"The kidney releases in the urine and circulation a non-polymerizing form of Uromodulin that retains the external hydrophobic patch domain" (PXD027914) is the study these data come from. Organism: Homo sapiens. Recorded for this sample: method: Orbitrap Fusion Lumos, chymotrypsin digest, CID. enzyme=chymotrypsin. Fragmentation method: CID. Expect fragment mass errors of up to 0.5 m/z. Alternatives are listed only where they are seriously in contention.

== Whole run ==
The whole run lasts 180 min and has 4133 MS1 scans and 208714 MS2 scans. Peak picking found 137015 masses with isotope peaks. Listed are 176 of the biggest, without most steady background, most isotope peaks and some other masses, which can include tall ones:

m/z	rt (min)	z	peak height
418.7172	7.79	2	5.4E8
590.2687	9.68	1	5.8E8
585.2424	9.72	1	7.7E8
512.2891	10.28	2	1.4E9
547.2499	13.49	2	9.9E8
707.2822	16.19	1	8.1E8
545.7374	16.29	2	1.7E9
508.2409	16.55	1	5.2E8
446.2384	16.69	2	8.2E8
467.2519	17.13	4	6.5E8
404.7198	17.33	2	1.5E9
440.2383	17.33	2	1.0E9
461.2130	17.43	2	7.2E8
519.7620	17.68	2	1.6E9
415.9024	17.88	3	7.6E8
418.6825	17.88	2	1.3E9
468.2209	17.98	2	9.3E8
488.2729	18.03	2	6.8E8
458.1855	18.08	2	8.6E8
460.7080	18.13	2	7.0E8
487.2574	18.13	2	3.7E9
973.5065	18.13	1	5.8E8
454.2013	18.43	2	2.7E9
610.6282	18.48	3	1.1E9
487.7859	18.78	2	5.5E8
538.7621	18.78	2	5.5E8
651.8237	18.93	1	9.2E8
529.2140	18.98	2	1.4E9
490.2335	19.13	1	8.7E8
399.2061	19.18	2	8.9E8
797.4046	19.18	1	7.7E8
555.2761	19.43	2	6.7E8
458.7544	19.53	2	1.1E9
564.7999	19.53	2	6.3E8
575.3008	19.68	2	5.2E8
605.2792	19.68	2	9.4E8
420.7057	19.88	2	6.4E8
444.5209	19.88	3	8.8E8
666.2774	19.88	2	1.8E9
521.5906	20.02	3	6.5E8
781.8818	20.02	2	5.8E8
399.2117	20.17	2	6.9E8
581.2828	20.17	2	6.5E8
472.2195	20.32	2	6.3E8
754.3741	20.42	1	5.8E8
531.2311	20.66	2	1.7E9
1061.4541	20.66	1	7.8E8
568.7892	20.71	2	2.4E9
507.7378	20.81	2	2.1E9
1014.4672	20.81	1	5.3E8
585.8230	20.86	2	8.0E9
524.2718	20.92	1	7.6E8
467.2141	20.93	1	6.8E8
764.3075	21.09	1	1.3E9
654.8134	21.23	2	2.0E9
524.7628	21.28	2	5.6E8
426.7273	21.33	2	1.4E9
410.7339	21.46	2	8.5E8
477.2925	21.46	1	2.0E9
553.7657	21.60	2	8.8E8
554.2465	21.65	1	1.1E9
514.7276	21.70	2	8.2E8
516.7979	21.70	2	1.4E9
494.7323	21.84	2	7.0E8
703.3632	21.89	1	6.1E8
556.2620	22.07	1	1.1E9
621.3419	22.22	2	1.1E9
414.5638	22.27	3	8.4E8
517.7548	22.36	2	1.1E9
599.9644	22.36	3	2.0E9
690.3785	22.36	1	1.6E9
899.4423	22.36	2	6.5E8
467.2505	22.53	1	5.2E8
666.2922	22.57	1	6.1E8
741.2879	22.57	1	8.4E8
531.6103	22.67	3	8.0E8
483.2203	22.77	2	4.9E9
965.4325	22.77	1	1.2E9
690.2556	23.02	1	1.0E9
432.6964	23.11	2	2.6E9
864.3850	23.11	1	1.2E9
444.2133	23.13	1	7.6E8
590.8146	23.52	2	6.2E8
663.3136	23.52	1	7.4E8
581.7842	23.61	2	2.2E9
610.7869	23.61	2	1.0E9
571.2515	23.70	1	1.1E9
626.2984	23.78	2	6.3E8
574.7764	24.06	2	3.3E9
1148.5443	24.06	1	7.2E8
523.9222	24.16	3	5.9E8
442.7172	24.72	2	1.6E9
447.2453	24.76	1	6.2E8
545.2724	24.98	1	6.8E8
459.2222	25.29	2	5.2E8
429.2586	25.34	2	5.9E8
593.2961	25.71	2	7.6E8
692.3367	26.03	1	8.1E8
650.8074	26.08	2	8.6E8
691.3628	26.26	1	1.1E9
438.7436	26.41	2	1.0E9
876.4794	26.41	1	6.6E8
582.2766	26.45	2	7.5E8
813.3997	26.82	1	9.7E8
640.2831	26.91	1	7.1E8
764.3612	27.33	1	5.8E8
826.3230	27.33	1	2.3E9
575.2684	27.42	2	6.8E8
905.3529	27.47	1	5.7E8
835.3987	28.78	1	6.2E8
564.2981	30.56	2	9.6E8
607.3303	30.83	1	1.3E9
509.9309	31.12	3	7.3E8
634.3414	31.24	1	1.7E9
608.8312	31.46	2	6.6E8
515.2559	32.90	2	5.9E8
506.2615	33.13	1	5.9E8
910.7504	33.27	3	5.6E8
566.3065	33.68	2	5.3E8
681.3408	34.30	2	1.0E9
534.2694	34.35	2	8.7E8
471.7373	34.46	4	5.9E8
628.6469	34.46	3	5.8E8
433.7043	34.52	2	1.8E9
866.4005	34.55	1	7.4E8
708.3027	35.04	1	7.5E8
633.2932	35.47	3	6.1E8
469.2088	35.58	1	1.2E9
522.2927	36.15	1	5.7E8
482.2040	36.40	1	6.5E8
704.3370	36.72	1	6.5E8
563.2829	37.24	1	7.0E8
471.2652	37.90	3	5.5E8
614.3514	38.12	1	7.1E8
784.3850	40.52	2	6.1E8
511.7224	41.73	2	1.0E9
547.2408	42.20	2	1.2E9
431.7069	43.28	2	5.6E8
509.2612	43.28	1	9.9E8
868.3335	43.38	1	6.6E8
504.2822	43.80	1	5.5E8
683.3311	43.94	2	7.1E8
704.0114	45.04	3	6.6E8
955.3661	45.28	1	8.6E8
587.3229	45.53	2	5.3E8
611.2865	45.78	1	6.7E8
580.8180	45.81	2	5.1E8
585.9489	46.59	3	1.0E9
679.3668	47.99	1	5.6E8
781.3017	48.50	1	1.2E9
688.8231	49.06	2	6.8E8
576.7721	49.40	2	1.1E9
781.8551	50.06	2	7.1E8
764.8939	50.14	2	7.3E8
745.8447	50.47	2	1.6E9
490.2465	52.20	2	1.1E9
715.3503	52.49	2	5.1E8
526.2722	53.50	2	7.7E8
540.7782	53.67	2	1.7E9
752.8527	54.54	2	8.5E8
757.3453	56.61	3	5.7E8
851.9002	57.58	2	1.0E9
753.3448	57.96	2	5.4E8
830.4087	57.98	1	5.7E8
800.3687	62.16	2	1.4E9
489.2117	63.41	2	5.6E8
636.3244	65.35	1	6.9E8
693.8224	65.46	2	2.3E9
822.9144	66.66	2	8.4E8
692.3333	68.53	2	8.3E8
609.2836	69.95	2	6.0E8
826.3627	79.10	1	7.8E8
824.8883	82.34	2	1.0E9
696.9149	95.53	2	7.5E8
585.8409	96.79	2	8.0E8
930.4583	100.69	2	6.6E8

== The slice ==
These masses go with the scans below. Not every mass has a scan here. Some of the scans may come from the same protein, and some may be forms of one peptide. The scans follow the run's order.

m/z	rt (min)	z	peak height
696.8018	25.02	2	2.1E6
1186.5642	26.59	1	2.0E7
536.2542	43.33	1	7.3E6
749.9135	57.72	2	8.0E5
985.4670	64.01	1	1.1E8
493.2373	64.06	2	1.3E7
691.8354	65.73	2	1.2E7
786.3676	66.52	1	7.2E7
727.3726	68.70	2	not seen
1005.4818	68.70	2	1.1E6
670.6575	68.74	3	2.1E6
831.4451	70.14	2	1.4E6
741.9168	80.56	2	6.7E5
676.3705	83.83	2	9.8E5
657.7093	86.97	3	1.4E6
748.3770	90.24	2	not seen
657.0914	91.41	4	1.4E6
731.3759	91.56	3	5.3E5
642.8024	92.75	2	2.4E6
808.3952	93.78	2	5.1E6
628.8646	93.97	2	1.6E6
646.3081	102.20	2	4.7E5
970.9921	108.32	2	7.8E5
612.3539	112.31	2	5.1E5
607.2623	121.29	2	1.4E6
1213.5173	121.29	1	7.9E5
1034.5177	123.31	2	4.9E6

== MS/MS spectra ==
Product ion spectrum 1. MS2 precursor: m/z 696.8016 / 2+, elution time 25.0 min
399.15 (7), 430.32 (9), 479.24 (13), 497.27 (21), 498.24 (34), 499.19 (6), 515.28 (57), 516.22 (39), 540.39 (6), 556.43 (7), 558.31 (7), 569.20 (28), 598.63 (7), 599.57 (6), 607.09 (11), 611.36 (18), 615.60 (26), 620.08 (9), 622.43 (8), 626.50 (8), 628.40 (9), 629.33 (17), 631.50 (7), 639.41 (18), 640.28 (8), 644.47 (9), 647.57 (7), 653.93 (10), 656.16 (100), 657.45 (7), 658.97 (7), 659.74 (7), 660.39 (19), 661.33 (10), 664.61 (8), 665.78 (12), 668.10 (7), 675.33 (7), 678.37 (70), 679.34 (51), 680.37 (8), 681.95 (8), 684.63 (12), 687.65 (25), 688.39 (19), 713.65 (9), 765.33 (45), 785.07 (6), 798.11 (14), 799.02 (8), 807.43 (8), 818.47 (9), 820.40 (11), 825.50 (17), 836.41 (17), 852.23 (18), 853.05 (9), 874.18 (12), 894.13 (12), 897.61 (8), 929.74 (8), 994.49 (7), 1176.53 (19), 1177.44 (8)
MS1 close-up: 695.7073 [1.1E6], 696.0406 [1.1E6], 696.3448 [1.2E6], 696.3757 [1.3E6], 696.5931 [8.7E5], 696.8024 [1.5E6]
Best candidate: unassigned

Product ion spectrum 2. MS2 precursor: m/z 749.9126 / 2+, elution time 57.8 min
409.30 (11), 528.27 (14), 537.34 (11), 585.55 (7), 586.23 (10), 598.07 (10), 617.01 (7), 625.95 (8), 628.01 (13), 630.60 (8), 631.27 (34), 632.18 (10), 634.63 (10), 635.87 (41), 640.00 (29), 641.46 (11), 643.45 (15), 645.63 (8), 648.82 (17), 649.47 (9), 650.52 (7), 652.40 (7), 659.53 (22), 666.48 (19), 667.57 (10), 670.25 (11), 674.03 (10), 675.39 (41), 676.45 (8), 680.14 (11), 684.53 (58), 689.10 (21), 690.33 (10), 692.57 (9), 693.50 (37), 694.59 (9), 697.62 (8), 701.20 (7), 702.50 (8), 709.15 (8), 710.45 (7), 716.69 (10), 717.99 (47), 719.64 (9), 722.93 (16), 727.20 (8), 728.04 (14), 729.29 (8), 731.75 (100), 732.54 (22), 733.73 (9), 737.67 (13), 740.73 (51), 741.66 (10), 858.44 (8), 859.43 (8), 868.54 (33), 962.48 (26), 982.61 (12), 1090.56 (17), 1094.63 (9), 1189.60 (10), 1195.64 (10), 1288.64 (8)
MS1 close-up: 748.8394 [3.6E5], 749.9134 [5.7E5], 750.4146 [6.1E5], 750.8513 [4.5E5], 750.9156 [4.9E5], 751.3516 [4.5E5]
Best candidate: IPVVKPSM[Oxidation]PETTAL, 98%
Protein: Glycerol kinase (GK, P32189)
Fragment matches:
- 409.30: b4
- 537.34: b5
- 631.27: y6
- 632.18: y6 M+1
- 634.63: b6
- 684.53: b13 2+ or y13-H2O 2+
- 693.50: y13 2+
- 740.73: precursor-H2O 2+
- 868.54: b8
- 962.48: y9
- 1090.56: y10
- 1094.63: b10
- 1189.60: y11
- 1195.64: b11
- 1288.64: y12

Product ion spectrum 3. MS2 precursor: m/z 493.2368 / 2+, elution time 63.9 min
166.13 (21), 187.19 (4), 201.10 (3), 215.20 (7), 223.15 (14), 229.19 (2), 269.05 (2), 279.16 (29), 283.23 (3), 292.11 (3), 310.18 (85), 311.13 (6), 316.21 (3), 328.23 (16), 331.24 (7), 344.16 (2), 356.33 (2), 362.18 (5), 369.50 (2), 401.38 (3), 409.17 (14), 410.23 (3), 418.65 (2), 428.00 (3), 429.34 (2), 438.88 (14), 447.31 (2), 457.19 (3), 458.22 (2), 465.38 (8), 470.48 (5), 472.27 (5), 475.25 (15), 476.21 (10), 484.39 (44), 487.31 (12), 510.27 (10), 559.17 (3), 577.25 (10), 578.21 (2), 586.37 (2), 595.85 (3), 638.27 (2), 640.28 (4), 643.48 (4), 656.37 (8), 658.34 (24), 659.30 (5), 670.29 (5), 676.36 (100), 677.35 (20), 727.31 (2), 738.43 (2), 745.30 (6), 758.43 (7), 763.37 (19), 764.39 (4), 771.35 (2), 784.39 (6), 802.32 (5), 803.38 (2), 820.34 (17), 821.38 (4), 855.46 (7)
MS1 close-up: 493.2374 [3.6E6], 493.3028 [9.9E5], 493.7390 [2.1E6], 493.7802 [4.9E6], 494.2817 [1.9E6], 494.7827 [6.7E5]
Best candidate: TLTC[Carbamidomethyl]TVSGF, 99%
Fragment matches:
- 166.13: y1
- 187.19: a2
- 215.20: b2
- 223.15: y2
- 292.11: y3-H2O
- 310.18: y3
- 316.21: b3
- 409.17: y4
- 410.23: y4 M+1
- 484.39: precursor-H2O 2+
- 510.27: y5
- 559.17: b5-H2O
- 577.25: b5
- 578.21: b5 M+1
- 658.34: b6-H2O
- 659.30: b6-H2O M+1
- 670.29: y6
- 676.36: b6
- 677.35: b6 M+1
- 745.30: b7-H2O
- 763.37: b7
- 764.39: b7 M+1
- 771.35: y7
- 802.32: b8-H2O
- 820.34: b8
- 821.38: b8 M+1

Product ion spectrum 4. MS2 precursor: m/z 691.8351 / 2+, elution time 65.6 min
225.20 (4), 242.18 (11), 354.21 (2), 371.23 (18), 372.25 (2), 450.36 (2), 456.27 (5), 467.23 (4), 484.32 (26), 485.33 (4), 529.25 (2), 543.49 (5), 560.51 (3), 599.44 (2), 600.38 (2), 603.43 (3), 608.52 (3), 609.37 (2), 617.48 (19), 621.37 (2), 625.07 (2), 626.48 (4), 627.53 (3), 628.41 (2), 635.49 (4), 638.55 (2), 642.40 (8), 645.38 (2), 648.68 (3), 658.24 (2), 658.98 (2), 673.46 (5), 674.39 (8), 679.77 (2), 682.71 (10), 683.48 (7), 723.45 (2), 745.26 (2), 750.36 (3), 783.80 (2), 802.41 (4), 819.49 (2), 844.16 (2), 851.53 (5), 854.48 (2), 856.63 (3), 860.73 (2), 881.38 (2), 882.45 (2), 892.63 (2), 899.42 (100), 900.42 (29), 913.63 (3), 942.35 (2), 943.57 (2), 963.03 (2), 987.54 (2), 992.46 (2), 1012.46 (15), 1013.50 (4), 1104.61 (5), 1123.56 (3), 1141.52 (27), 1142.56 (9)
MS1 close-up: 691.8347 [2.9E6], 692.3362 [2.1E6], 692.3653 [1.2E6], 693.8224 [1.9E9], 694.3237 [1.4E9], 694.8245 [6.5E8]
Best candidate: LQELPGSEHIEM, 99%
Protein: Lysosomal phospholipase A and acyltransferase (PLA2G15, Q8NCC3)
Fragment matches:
- 225.20: b2-NH3
- 242.18: b2
- 354.21: b3-NH3
- 371.23: b3
- 372.25: b3 M+1
- 450.36: y8 2+
- 456.27: a4
- 467.23: b4-NH3
- 484.32: b4
- 485.33: b4 M+1
- 529.25: y4
- 617.48: b11 2+
- 621.37: b6-NH3
- 635.49: y11 2+
- 682.71: precursor-H2O 2+
- 745.26: y6
- 802.41: y7
- 854.48: b8
- 899.42: y8
- 900.42: y8 M+1
- 1012.46: y9
- 1013.50: y9 M+1
- 1104.61: b10
- 1123.56: y10-H2O
- 1141.52: y10
- 1142.56: y10 M+1

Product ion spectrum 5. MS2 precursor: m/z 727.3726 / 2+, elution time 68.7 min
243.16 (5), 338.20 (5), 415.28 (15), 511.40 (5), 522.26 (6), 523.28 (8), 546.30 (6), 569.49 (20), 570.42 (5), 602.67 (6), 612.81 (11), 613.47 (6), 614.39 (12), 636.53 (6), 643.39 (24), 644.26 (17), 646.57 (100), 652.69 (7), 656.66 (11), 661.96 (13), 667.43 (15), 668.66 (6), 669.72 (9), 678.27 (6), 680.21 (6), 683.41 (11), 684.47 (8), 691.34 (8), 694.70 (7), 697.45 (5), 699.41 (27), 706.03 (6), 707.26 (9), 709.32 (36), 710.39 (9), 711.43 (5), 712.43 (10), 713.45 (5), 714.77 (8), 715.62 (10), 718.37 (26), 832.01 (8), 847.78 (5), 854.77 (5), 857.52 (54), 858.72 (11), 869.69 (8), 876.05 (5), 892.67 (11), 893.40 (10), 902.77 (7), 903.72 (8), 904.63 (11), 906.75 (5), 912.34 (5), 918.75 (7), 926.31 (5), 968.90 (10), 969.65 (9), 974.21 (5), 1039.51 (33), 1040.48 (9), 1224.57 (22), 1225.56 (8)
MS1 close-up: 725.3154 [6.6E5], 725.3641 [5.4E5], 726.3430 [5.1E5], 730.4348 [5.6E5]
Best candidate: TKPPQC[Carbamidomethyl]VDIPADL, 95%
Protein: Secreted frizzled-related protein 1 (SFRP1, Q8N474)
Fragment matches:
- 415.28: y4
- 643.39: y6
- 661.96: b12 2+
- 712.43: b6
- 713.45: b6 M+1
- 718.37: precursor-H2O 2+
- 1039.51: b9
- 1040.48: b9 M+1
- 1224.57: y11
- 1225.56: y11 M+1

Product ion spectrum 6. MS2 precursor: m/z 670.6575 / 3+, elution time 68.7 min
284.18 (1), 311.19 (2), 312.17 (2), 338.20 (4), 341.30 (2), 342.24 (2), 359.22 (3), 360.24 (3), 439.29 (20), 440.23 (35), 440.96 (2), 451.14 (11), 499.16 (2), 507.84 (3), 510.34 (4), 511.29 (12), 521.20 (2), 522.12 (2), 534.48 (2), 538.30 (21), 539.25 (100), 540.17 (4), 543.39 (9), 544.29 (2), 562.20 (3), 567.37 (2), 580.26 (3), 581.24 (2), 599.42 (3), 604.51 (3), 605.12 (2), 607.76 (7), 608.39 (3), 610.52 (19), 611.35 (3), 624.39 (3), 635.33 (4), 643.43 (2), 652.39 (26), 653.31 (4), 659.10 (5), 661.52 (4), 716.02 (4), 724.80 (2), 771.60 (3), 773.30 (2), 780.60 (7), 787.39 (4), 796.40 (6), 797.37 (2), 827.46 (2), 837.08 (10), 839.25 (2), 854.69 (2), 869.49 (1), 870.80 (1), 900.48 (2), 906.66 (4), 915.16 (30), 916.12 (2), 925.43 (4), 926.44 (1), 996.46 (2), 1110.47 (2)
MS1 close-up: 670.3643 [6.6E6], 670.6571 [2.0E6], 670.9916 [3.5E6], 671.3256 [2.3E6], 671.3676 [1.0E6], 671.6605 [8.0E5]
Best candidate: ERFEPQINAEESEIRY, 99%
Protein: Glycerol kinase (GK, P32189) (or a close relative)
Fragment matches:
- 338.20: y2
- 451.14: y3 or b7 2+
- 507.84: b8 2+
- 543.39: b9 2+
- 562.20: b4
- 580.26: y4
- 607.76: b10 2+
- 610.52: b15 3+
- 787.39: b6
- 796.40: y6
- 797.37: y6 M+1
- 837.08: b14 2+
- 900.48: b7
- 915.16: b15 2+
- 925.43: y7
- 926.44: y7 M+1
- 1110.47: y9

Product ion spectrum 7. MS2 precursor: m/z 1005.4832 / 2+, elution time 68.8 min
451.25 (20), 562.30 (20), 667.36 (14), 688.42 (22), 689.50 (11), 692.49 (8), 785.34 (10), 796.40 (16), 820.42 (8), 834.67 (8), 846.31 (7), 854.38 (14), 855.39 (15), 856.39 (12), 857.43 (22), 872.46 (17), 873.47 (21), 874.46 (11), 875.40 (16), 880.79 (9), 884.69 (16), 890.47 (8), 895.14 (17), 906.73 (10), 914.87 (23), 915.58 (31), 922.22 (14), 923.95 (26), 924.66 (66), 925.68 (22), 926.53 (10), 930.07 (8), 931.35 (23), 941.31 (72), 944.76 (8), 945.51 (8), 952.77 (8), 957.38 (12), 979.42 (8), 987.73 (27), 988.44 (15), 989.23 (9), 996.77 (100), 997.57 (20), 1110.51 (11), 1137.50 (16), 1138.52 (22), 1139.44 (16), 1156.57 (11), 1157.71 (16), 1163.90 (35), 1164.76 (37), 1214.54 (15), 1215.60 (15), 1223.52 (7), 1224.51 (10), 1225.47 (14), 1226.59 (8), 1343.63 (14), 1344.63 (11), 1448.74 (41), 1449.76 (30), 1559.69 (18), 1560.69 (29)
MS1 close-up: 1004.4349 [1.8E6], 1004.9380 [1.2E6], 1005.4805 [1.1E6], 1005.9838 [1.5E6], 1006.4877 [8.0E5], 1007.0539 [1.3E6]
The same neutral mass as scan 6, in a different charge state and at about the same time. Shared peaks include scan 6's b4, y6 and y9.
Best candidate: ERFEPQINAEESEIRY, 99%
Protein: Glycerol kinase (GK, P32189) (or a close relative)
Fragment matches:
- 451.25: y3
- 562.30: b4
- 667.36: y5
- 796.40: y6
- 872.46: a7
- 941.31: y15 2+
- 979.42: y8-NH3
- 996.77: precursor-H2O 2+
- 1110.51: y9
- 1214.54: b10
- 1215.60: b10 M+1
- 1223.52: y10
- 1343.63: b11
- 1344.63: b11 M+1
- 1448.74: y12
- 1449.76: y12 M+1
- 1559.69: b13

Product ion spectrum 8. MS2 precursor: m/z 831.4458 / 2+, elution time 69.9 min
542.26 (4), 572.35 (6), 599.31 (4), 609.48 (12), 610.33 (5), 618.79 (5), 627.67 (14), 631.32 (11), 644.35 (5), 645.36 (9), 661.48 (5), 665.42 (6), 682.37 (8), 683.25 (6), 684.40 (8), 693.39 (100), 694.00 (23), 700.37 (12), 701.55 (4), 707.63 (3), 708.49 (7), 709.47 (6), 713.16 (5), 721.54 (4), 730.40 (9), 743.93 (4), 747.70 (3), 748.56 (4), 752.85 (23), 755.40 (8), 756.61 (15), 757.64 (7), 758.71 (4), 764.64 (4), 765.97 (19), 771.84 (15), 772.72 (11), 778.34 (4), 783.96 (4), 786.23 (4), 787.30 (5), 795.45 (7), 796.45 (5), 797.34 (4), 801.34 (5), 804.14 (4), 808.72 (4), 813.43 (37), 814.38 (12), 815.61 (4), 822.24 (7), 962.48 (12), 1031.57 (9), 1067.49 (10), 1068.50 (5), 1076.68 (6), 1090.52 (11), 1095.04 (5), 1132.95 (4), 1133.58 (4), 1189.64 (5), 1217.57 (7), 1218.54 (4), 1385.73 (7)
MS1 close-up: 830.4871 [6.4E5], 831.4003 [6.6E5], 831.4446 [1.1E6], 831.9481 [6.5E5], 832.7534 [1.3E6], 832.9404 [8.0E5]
Against scan 2, this peptide measures about 163.07 Da heavier. Recurring here: that scan's y6, y9, y10, y11 and y13 2+. Moved by the same mass: that scan's b4 to 572.35 (b5 here), b5 to 700.37 (b6 here), b8 to 1031.57 (b9 here).
Best candidate: YIPVVKPSM[Oxidation]PETTAL, 99%
Protein: Glycerol kinase (GK, P32189)
Fragment matches:
- 572.35: b5
- 631.32: y6
- 682.37: b6-H2O
- 684.40: y13-H2O 2+
- 693.39: y13 2+
- 700.37: b6
- 701.55: b6 M+1
- 730.40: b13 2+
- 765.97: b14 2+
- 778.34: y7
- 962.48: y9
- 1031.57: b9
- 1090.52: y10
- 1189.64: y11
- 1385.73: y13

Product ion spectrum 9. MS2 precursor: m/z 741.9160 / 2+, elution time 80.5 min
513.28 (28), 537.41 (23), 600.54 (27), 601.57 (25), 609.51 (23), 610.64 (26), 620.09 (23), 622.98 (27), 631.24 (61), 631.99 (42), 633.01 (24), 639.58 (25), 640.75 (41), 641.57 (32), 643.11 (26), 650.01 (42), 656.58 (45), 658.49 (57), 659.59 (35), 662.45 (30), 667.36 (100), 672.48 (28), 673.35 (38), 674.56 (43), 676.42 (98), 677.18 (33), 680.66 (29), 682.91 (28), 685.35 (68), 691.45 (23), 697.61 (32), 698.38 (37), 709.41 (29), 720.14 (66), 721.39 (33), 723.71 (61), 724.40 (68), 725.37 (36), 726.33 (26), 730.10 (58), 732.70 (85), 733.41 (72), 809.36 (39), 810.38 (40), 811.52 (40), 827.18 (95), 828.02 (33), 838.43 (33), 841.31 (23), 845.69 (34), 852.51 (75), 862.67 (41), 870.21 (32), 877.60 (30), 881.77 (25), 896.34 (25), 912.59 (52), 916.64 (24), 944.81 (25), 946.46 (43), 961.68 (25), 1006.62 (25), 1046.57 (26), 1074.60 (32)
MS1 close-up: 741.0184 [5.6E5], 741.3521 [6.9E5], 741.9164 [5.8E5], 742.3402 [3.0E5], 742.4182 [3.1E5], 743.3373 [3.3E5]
Compared with scan 2, this peptide measures about 15.99 Da lighter. Recurring here: scan 2's b5 and y6. Moved by the same mass: scan 2's b8 to 852.51, y9 to 946.46, y10 to 1074.60.
Best candidate: IPVVKPSMPETTAL, 99%
Protein: Glycerol kinase (GK, P32189)
Fragment matches:
- 537.41: b5
- 631.24: y6
- 732.70: precursor-H2O 2+
- 852.51: b8
- 946.46: y9
- 1074.60: y10

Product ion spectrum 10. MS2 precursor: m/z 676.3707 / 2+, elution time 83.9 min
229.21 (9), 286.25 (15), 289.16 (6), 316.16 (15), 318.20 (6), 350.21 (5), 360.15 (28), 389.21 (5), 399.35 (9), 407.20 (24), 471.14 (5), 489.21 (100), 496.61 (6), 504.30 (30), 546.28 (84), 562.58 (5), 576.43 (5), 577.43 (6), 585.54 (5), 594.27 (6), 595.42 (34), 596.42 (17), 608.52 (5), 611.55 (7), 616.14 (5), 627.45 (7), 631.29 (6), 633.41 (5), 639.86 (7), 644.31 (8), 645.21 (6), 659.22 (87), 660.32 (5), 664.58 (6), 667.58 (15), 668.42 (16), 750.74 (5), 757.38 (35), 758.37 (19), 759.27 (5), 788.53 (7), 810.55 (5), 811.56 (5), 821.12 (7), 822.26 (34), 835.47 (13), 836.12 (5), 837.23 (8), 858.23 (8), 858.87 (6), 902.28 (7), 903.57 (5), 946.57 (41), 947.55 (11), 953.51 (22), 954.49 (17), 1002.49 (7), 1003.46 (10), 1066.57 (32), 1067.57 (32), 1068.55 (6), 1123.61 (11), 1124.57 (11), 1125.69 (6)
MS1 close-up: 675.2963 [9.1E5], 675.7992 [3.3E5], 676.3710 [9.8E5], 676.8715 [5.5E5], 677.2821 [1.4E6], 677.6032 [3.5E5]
Best candidate: SGDNNRIPVIGPL, 90%
Protein: Lysosomal phospholipase A and acyltransferase (PLA2G15, Q8NCC3)
Fragment matches:
- 229.21: y2
- 286.25: y3
- 399.35: y4
- 471.14: b5-NH3
- 577.43: y6-H2O
- 595.42: y6
- 596.42: y6 M+1
- 644.31: b6
- 667.58: precursor-H2O 2+
- 757.38: b7
- 758.37: b7 M+1
- 953.51: b9
- 954.49: b9 M+1
- 1066.57: b10
- 1123.61: b11

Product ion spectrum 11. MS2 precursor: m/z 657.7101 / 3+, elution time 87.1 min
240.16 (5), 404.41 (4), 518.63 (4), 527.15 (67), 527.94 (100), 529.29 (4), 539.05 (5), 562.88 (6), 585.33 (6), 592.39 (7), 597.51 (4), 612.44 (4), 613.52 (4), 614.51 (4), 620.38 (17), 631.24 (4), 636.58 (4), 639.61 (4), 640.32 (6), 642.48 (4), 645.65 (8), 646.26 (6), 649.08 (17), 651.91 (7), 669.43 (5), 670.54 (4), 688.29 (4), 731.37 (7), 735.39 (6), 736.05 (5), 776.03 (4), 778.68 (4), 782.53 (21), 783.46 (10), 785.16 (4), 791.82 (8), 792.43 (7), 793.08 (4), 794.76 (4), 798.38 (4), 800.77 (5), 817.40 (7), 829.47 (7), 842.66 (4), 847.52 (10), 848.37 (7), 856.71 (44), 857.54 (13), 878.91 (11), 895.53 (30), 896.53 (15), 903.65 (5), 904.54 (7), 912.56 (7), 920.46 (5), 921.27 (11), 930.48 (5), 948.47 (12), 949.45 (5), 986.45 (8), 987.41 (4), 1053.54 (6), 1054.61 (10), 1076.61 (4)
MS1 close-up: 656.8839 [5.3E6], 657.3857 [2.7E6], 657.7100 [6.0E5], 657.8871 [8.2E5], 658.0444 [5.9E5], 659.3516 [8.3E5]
Best candidate: LRDNLGIIKTSEEIEKL, 99%
Protein: Glycerol kinase (GK, P32189) (or a close relative)
Fragment matches:
- 539.05: y9 2+
- 562.88: b10 2+
- 612.44: b5
- 620.38: y16 3+
- 631.24: y5
- 669.43: b6
- 735.39: b13 2+
- 782.53: b7
- 783.46: b7 M+1
- 791.82: b14 2+
- 829.47: y7-H2O
- 847.52: y7
- 856.71: b15 2+
- 895.53: b8
- 896.53: b8 M+1
- 948.47: y8
- 949.45: y8 M+1
- 1076.61: y9

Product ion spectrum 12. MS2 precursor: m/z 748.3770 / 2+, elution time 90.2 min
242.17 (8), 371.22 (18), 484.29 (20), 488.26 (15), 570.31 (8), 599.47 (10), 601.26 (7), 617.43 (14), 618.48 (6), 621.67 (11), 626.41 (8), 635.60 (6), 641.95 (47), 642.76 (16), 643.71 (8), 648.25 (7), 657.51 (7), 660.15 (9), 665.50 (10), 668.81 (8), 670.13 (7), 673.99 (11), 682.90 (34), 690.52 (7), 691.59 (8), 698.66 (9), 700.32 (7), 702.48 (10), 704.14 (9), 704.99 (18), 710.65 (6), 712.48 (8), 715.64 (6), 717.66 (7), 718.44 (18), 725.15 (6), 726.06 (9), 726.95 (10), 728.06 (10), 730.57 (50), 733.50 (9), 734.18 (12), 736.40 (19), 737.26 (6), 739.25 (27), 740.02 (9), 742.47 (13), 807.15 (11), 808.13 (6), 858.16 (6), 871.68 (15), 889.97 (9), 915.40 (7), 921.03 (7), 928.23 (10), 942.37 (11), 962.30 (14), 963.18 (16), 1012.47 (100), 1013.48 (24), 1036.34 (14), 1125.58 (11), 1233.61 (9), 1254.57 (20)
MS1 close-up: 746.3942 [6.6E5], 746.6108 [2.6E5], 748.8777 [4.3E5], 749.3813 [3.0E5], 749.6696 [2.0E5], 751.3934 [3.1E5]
Relative to scan 4, the neutral mass is about 113.08 Da heavier. The peaks in common include scan 4's b2, b3, b4 and b11 2+. Moved by the same mass: that scan's y7 to 915.40 (y8 here), y8 to 1012.47 (y9 here), y9 to 1125.58 (y10 here), y10 to 1254.57 (y11 here).
Best candidate: LQELPGSEHIEML, 99%
Protein: Lysosomal phospholipase A and acyltransferase (PLA2G15, Q8NCC3)
Fragment matches:
- 242.17: b2
- 371.22: b3
- 484.29: b4
- 617.43: b11 2+
- 682.90: b12 2+ or y12-H2O 2+
- 739.25: precursor-H2O 2+
- 915.40: y8
- 1012.47: y9
- 1013.48: y9 M+1
- 1125.58: y10
- 1233.61: b11
- 1254.57: y11

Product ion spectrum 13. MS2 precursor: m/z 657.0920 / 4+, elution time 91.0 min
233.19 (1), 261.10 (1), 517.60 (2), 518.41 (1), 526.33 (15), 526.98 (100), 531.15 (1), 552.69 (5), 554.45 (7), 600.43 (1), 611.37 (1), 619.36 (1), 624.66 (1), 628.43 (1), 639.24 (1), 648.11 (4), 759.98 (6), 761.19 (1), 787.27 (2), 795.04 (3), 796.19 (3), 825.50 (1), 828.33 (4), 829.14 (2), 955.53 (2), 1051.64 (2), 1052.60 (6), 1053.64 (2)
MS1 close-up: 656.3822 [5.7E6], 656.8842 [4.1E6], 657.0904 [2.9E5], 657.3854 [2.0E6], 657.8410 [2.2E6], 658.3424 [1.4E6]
Best candidate: N[Deamidated]KTSRATQFPDGVDVRVPGFGKTF, 40%; NKTSRATQ[Deamidated]FPDGVDVRVPGFGKTF, 25%
Protein: Lysosomal phospholipase A and acyltransferase (PLA2G15, Q8NCC3), if the peptide is right
Fragment matches, assuming the first:
- 554.45: y10 2+
- 759.98: b14 2+
- 795.04: y22 3+
- 796.19: y15 2+

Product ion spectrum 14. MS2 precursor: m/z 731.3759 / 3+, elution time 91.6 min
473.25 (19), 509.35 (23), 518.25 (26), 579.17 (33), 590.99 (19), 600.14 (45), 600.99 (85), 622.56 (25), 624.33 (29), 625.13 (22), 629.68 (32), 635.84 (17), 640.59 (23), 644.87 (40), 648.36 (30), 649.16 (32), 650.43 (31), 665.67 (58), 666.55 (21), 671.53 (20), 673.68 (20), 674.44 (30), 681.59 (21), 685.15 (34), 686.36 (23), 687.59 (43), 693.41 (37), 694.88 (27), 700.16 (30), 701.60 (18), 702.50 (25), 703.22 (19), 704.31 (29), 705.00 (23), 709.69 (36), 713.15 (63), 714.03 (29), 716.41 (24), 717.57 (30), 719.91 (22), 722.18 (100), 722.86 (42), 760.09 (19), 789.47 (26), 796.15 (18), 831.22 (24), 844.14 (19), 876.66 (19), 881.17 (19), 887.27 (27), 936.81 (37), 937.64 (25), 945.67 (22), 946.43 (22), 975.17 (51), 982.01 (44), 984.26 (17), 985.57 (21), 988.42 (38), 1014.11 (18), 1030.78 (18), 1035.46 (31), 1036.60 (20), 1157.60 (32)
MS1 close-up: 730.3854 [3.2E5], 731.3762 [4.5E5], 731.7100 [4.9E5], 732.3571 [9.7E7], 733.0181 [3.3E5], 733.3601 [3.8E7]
Best candidate: N[Deamidated]KTSRATQFPDGVDVRVPGF, 75%; NKTSRATQ[Deamidated]FPDGVDVRVPGF, 25%
Protein: Lysosomal phospholipase A and acyltransferase (PLA2G15, Q8NCC3)
Fragment matches, assuming the first:
- 518.25: b9 2+
- 579.17: y11 2+
- 624.33: b11 2+
- 650.43: y18 3+
- 674.44: y6
- 693.41: y19 3+ or b13-H2O 2+
- 702.50: b13 2+
- 760.09: b14 2+
- 789.47: y7
- 881.17: y16 2+
- 936.81: b17 2+
- 945.67: y9
- 975.17: y18 2+
- 985.57: b18 2+
- 1014.11: b19 2+
- 1035.46: b9
- 1036.60: b9 M+1
- 1157.60: y11

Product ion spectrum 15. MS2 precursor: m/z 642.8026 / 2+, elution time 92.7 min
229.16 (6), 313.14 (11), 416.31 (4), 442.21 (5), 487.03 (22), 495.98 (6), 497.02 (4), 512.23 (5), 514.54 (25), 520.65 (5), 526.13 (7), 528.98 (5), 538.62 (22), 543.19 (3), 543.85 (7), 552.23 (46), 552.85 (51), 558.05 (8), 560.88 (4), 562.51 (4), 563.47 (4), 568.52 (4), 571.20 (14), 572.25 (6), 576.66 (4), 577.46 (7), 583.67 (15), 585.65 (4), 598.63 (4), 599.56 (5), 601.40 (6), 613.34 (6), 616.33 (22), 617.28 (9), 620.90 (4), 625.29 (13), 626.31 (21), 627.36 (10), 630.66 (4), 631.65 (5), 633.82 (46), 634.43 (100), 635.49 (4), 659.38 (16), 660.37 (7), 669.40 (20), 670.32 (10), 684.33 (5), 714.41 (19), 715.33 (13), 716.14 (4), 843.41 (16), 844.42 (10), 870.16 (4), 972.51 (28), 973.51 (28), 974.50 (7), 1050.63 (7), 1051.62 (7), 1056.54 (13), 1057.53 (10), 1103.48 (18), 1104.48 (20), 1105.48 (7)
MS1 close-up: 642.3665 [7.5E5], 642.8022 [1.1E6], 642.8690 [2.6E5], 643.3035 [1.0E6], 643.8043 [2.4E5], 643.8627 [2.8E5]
Best candidate: ALREMIEEMY, 90%
Protein: Lysosomal phospholipase A and acyltransferase (PLA2G15, Q8NCC3)
Fragment matches:
- 313.14: y2
- 442.21: y3
- 552.23: b9 2+
- 571.20: y4
- 572.25: y4 M+1
- 601.40: b5
- 633.82: precursor-H2O 2+
- 684.33: y5
- 714.41: b6
- 843.41: b7
- 844.42: b7 M+1
- 972.51: b8
- 1103.48: b9

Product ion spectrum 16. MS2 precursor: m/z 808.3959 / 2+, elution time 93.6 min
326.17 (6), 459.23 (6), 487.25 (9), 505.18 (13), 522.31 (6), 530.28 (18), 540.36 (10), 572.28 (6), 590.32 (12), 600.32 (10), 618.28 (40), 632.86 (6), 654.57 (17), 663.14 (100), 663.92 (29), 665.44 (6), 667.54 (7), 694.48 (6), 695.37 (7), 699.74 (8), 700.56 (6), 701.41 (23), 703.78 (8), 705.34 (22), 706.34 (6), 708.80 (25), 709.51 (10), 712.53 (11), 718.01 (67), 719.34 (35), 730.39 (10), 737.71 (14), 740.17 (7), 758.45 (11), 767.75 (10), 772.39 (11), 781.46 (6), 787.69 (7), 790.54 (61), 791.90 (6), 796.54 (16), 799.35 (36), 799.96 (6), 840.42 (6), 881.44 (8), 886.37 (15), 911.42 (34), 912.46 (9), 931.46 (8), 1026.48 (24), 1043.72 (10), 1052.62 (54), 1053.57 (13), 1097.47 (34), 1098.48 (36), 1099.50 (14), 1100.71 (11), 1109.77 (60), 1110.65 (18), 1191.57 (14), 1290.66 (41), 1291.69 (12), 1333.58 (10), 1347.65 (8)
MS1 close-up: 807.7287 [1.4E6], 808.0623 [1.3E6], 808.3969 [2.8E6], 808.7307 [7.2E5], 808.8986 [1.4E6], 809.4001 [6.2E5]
Best candidate: SLEFLDPSKSSVGSY, 99%
Protein: Lysosomal phospholipase A and acyltransferase (PLA2G15, Q8NCC3)
Fragment matches:
- 326.17: y3
- 459.23: b4-H2O
- 572.28: b5-H2O
- 590.32: b5
- 705.34: b6
- 706.34: b6 M+1
- 708.80: y13 2+ or b14-H2O 2+
- 718.01: b14 2+
- 799.35: precursor-H2O 2+
- 911.42: y9
- 912.46: y9 M+1
- 1026.48: y10
- 1191.57: b11
- 1290.66: b12
- 1291.69: b12 M+1
- 1347.65: b13

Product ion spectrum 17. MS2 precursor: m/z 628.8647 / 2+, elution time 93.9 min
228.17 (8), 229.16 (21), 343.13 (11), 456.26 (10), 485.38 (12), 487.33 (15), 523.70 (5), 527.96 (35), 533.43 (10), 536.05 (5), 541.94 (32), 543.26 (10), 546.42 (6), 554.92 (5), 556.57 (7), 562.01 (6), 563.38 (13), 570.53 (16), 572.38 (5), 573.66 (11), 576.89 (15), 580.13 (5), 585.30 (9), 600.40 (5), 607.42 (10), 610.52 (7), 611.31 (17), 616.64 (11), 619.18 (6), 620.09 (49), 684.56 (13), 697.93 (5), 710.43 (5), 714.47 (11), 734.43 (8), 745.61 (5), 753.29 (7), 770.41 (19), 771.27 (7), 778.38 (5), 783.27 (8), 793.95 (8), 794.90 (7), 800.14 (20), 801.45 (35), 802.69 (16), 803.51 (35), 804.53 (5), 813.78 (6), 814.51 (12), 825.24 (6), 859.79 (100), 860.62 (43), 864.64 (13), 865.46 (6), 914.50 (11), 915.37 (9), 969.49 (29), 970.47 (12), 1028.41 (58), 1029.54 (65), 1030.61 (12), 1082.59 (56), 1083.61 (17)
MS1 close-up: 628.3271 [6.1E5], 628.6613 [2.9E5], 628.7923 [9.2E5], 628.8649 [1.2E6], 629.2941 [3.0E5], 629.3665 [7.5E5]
Best candidate: NIDISNIKAIGV, 99%
Protein: Glycerol kinase (GK, P32189)
Fragment matches:
- 228.17: b2
- 343.13: b3
- 456.26: b4
- 485.38: b9 2+
- 487.33: y5
- 541.94: b10 2+
- 543.26: b5
- 570.53: b11 2+
- 600.40: y6
- 620.09: precursor-H2O 2+
- 714.47: y7
- 753.29: b7-NH3
- 770.41: b7
- 771.27: b7 M+1
- 801.45: y8
- 914.50: y9
- 969.49: b9
- 970.47: b9 M+1
- 1029.54: y10
- 1030.61: y10 M+1
- 1082.59: b10
- 1083.61: b10 M+1

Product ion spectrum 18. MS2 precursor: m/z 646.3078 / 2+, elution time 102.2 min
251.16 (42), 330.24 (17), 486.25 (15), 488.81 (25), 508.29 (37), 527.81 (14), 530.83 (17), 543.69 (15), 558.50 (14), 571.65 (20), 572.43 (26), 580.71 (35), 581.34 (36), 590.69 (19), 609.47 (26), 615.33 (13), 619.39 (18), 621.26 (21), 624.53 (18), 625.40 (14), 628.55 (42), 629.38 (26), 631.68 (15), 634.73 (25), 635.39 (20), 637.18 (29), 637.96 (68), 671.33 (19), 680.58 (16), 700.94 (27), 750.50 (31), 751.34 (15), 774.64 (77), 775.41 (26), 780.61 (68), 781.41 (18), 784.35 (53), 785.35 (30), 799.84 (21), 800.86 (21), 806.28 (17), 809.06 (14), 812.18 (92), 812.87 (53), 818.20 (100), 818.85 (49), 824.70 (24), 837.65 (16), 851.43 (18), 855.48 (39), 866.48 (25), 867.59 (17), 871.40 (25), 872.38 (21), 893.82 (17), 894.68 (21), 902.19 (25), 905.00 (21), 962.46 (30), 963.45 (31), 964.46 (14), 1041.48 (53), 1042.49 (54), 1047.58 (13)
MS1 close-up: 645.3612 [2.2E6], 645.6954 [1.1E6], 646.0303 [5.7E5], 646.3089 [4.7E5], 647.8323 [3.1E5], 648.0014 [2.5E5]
Best candidate: SLEPEDLSAVTM, 75%
Protein: Glycerol kinase (GK, P32189) (or a close relative), if the peptide is right
Fragment matches:
- 251.16: y2
- 330.24: b3
- 508.29: y5
- 621.26: y6
- 637.18: precursor-H2O 2+
- 671.33: b6
- 784.35: b7
- 785.35: b7 M+1
- 871.40: b8
- 962.46: y9
- 1041.48: b10

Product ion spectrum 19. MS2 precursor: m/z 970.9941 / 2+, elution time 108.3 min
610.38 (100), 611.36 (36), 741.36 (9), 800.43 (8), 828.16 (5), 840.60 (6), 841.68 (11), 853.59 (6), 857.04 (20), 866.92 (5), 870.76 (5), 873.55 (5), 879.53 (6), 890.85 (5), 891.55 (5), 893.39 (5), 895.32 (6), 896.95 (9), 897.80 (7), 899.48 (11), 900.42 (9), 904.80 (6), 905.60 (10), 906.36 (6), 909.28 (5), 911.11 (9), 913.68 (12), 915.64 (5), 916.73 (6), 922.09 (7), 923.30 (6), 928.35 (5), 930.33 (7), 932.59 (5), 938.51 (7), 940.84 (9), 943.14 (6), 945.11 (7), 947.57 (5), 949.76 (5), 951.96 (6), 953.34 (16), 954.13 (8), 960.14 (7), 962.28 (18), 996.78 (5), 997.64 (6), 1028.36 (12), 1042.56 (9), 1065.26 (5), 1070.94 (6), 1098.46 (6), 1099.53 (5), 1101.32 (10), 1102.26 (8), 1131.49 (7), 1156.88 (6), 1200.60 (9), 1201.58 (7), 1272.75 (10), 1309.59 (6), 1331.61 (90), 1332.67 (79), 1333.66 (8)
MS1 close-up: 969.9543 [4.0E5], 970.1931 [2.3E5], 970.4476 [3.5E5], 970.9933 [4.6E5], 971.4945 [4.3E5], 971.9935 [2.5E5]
Best candidate: RQDTEGLVEATMPPGVQL, 90%
Protein: Lysosomal phospholipase A and acyltransferase (PLA2G15, Q8NCC3)
Fragment matches:
- 610.38: y6
- 611.36: y6 M+1
- 741.36: y7
- 800.43: b7
- 841.68: b16 2+
- 899.48: b8
- 905.60: b17 2+
- 913.68: y9
- 962.28: precursor-H2O 2+
- 1042.56: y10
- 1200.60: b11
- 1201.58: b11 M+1
- 1331.61: b12
- 1332.67: b12 M+1

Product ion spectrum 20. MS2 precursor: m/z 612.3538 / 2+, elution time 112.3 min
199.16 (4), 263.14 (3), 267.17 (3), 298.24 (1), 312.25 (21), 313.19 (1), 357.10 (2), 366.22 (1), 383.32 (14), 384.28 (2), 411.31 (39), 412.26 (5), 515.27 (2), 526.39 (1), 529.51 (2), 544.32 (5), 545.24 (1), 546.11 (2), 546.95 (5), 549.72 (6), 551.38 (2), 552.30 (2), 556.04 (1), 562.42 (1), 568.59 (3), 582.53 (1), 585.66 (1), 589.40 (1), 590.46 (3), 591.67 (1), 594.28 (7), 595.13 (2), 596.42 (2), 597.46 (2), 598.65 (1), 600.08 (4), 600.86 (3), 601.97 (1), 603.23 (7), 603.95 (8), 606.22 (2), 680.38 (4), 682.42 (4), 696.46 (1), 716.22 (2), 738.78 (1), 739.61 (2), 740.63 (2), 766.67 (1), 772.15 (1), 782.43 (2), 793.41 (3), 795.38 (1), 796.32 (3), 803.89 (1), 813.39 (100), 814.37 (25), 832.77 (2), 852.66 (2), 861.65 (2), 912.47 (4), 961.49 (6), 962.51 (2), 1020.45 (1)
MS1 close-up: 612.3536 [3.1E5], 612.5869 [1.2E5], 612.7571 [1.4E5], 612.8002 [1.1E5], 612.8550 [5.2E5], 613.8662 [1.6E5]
Best candidate: VVLVPGDLGNQL, 99%
Protein: Lysosomal phospholipase A and acyltransferase (PLA2G15, Q8NCC3)
Fragment matches:
- 199.16: b2
- 312.25: b3
- 383.32: a4
- 411.31: b4
- 412.26: b4 M+1
- 544.32: y5
- 545.24: y5 M+1
- 680.38: b7
- 793.41: b8
- 796.32: y8-NH3
- 813.39: y8
- 814.37: y8 M+1
- 912.47: y9

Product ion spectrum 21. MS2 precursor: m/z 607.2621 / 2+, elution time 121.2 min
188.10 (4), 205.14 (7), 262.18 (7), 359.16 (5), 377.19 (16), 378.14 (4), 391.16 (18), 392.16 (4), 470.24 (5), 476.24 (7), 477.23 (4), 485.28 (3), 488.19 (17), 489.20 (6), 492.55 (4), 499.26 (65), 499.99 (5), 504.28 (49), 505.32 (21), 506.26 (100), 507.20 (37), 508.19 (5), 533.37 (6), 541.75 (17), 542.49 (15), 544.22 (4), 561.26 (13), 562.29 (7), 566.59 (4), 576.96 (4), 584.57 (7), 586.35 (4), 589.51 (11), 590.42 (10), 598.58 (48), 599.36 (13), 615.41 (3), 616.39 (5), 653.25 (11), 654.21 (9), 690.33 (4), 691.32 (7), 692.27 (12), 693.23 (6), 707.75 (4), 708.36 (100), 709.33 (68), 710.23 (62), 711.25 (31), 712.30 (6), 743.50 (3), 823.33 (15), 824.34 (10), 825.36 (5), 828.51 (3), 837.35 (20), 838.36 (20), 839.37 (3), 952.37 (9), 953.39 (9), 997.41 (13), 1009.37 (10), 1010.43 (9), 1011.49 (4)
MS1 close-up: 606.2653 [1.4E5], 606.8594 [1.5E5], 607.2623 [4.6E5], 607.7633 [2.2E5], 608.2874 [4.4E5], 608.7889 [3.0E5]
Best candidate: FQDIGFEDGW, 99%
Protein: Lysosomal phospholipase A and acyltransferase (PLA2G15, Q8NCC3)
Fragment matches:
- 188.10: y1-NH3
- 205.14: y1
- 262.18: y2
- 359.16: y3-H2O
- 377.19: y3
- 378.14: y3 M+1
- 391.16: b3
- 392.16: b3 M+1
- 476.24: a4
- 488.19: y4-H2O
- 504.28: b4
- 505.32: b4 M+1
- 506.26: y4
- 507.20: y4 M+1
- 533.37: a5
- 544.22: b5-NH3
- 561.26: b5
- 598.58: precursor-H2O 2+
- 653.25: y5
- 690.33: b6-H2O
- 691.32: b6-NH3
- 692.27: y6-H2O
- 693.23: y6-H2O M+1
- 708.36: b6
- 710.23: y6
- 711.25: y6 M+1
- 823.33: y7
- 837.35: b7
- 952.37: b8
- 1009.37: b9

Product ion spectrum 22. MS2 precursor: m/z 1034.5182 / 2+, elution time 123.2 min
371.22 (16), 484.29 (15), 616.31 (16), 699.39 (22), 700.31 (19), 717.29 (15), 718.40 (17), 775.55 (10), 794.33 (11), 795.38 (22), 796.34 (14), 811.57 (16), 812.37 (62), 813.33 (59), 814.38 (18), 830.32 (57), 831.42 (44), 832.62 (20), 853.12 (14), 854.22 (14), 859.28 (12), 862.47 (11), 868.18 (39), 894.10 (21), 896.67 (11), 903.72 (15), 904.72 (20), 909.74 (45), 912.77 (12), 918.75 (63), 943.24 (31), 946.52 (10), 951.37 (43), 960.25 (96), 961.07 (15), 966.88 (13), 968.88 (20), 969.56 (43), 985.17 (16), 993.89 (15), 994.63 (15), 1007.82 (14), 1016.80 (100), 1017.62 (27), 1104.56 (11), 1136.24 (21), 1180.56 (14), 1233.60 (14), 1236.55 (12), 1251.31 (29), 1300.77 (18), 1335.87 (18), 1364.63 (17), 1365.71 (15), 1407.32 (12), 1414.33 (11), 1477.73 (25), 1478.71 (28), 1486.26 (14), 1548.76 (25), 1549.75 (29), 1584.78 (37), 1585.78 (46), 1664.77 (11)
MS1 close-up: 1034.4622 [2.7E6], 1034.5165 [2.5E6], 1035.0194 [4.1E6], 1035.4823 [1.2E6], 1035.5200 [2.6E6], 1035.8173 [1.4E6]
Compared with scan 12, the neutral mass is about 572.28 Da heavier. Shared peaks include scan 12's b3, b4 and b11. Shifted by that mass: scan 12's y9 to 1584.78 (y15 here).
Best candidate: LQELPGSEHIEMLAN[Deamidated]ATTL, 80%
Protein: Lysosomal phospholipase A and acyltransferase (PLA2G15, Q8NCC3), if the peptide is right
Fragment matches:
- 371.22: b3
- 484.29: b4
- 854.22: b8
- 868.18: b16 2+
- 918.75: b17 2+
- 946.52: y9-H2O
- 1104.56: b10
- 1233.60: b11
- 1364.63: b12
- 1365.71: b12 M+1
- 1477.73: b13
- 1478.71: b13 M+1
- 1548.76: b14
- 1549.75: b14 M+1
- 1584.78: y15

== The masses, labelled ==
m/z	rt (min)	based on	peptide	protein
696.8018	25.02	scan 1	not assigned	-
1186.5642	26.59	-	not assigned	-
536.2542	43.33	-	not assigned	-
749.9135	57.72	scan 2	IPVVKPSM[Oxidation]PETTAL	GK
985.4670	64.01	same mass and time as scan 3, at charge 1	TLTC[Carbamidomethyl]TVSGF	-
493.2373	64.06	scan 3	TLTC[Carbamidomethyl]TVSGF	-
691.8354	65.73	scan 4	LQELPGSEHIEM	PLA2G15
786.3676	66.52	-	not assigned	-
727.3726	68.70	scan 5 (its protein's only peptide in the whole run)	TKPPQC[Carbamidomethyl]VDIPADL	SFRP1 (rests on one peptide)
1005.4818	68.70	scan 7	ERFEPQINAEESEIRY	GK (or a close relative)
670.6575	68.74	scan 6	ERFEPQINAEESEIRY	GK (or a close relative)
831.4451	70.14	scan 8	YIPVVKPSM[Oxidation]PETTAL	GK
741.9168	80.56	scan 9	IPVVKPSMPETTAL	GK
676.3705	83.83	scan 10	SGDNNRIPVIGPL	PLA2G15
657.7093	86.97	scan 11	LRDNLGIIKTSEEIEKL	GK (or a close relative)
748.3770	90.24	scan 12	LQELPGSEHIEML	PLA2G15
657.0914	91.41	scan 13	N[Deamidated]KTSRATQFPDGVDVRVPGFGKTF (only a guess)	PLA2G15, if the peptide is right
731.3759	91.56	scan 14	N[Deamidated]KTSRATQFPDGVDVRVPGF (site uncertain)	PLA2G15
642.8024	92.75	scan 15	ALREMIEEMY	PLA2G15
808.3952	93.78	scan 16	SLEFLDPSKSSVGSY	PLA2G15
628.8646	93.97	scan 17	NIDISNIKAIGV	GK
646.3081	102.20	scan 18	SLEPEDLSAVTM (uncertain)	GK (or a close relative), if the peptide is right
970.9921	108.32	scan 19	RQDTEGLVEATMPPGVQL	PLA2G15
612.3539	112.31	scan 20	VVLVPGDLGNQL	PLA2G15
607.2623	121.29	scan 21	FQDIGFEDGW	PLA2G15
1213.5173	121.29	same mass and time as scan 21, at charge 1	FQDIGFEDGW	PLA2G15
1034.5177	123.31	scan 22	LQELPGSEHIEMLAN[Deamidated]ATTL (uncertain)	PLA2G15, if the peptide is right

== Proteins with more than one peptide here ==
- Scans 2, 6, 7, 8, 9, 11 and 17: 5 peptides of Glycerol kinase (GK, P32189). These scans cover residues 79-90, 338-354, 449-463 and 491-506 of its 559 residues. 2 of the peptides could also come from a close relative. Scan 18 may belong here too.
- Scans 4, 10, 12, 14, 15, 16, 19, 20 and 21: 9 peptides of Lysosomal phospholipase A and acyltransferase (PLA2G15, Q8NCC3). These scans cover residues 40-51, 99-118, 123-137, 176-185, 242-254, 299-308, 311-328 and 384-396 of its 412 residues. Scans 13 and 22 may belong here too.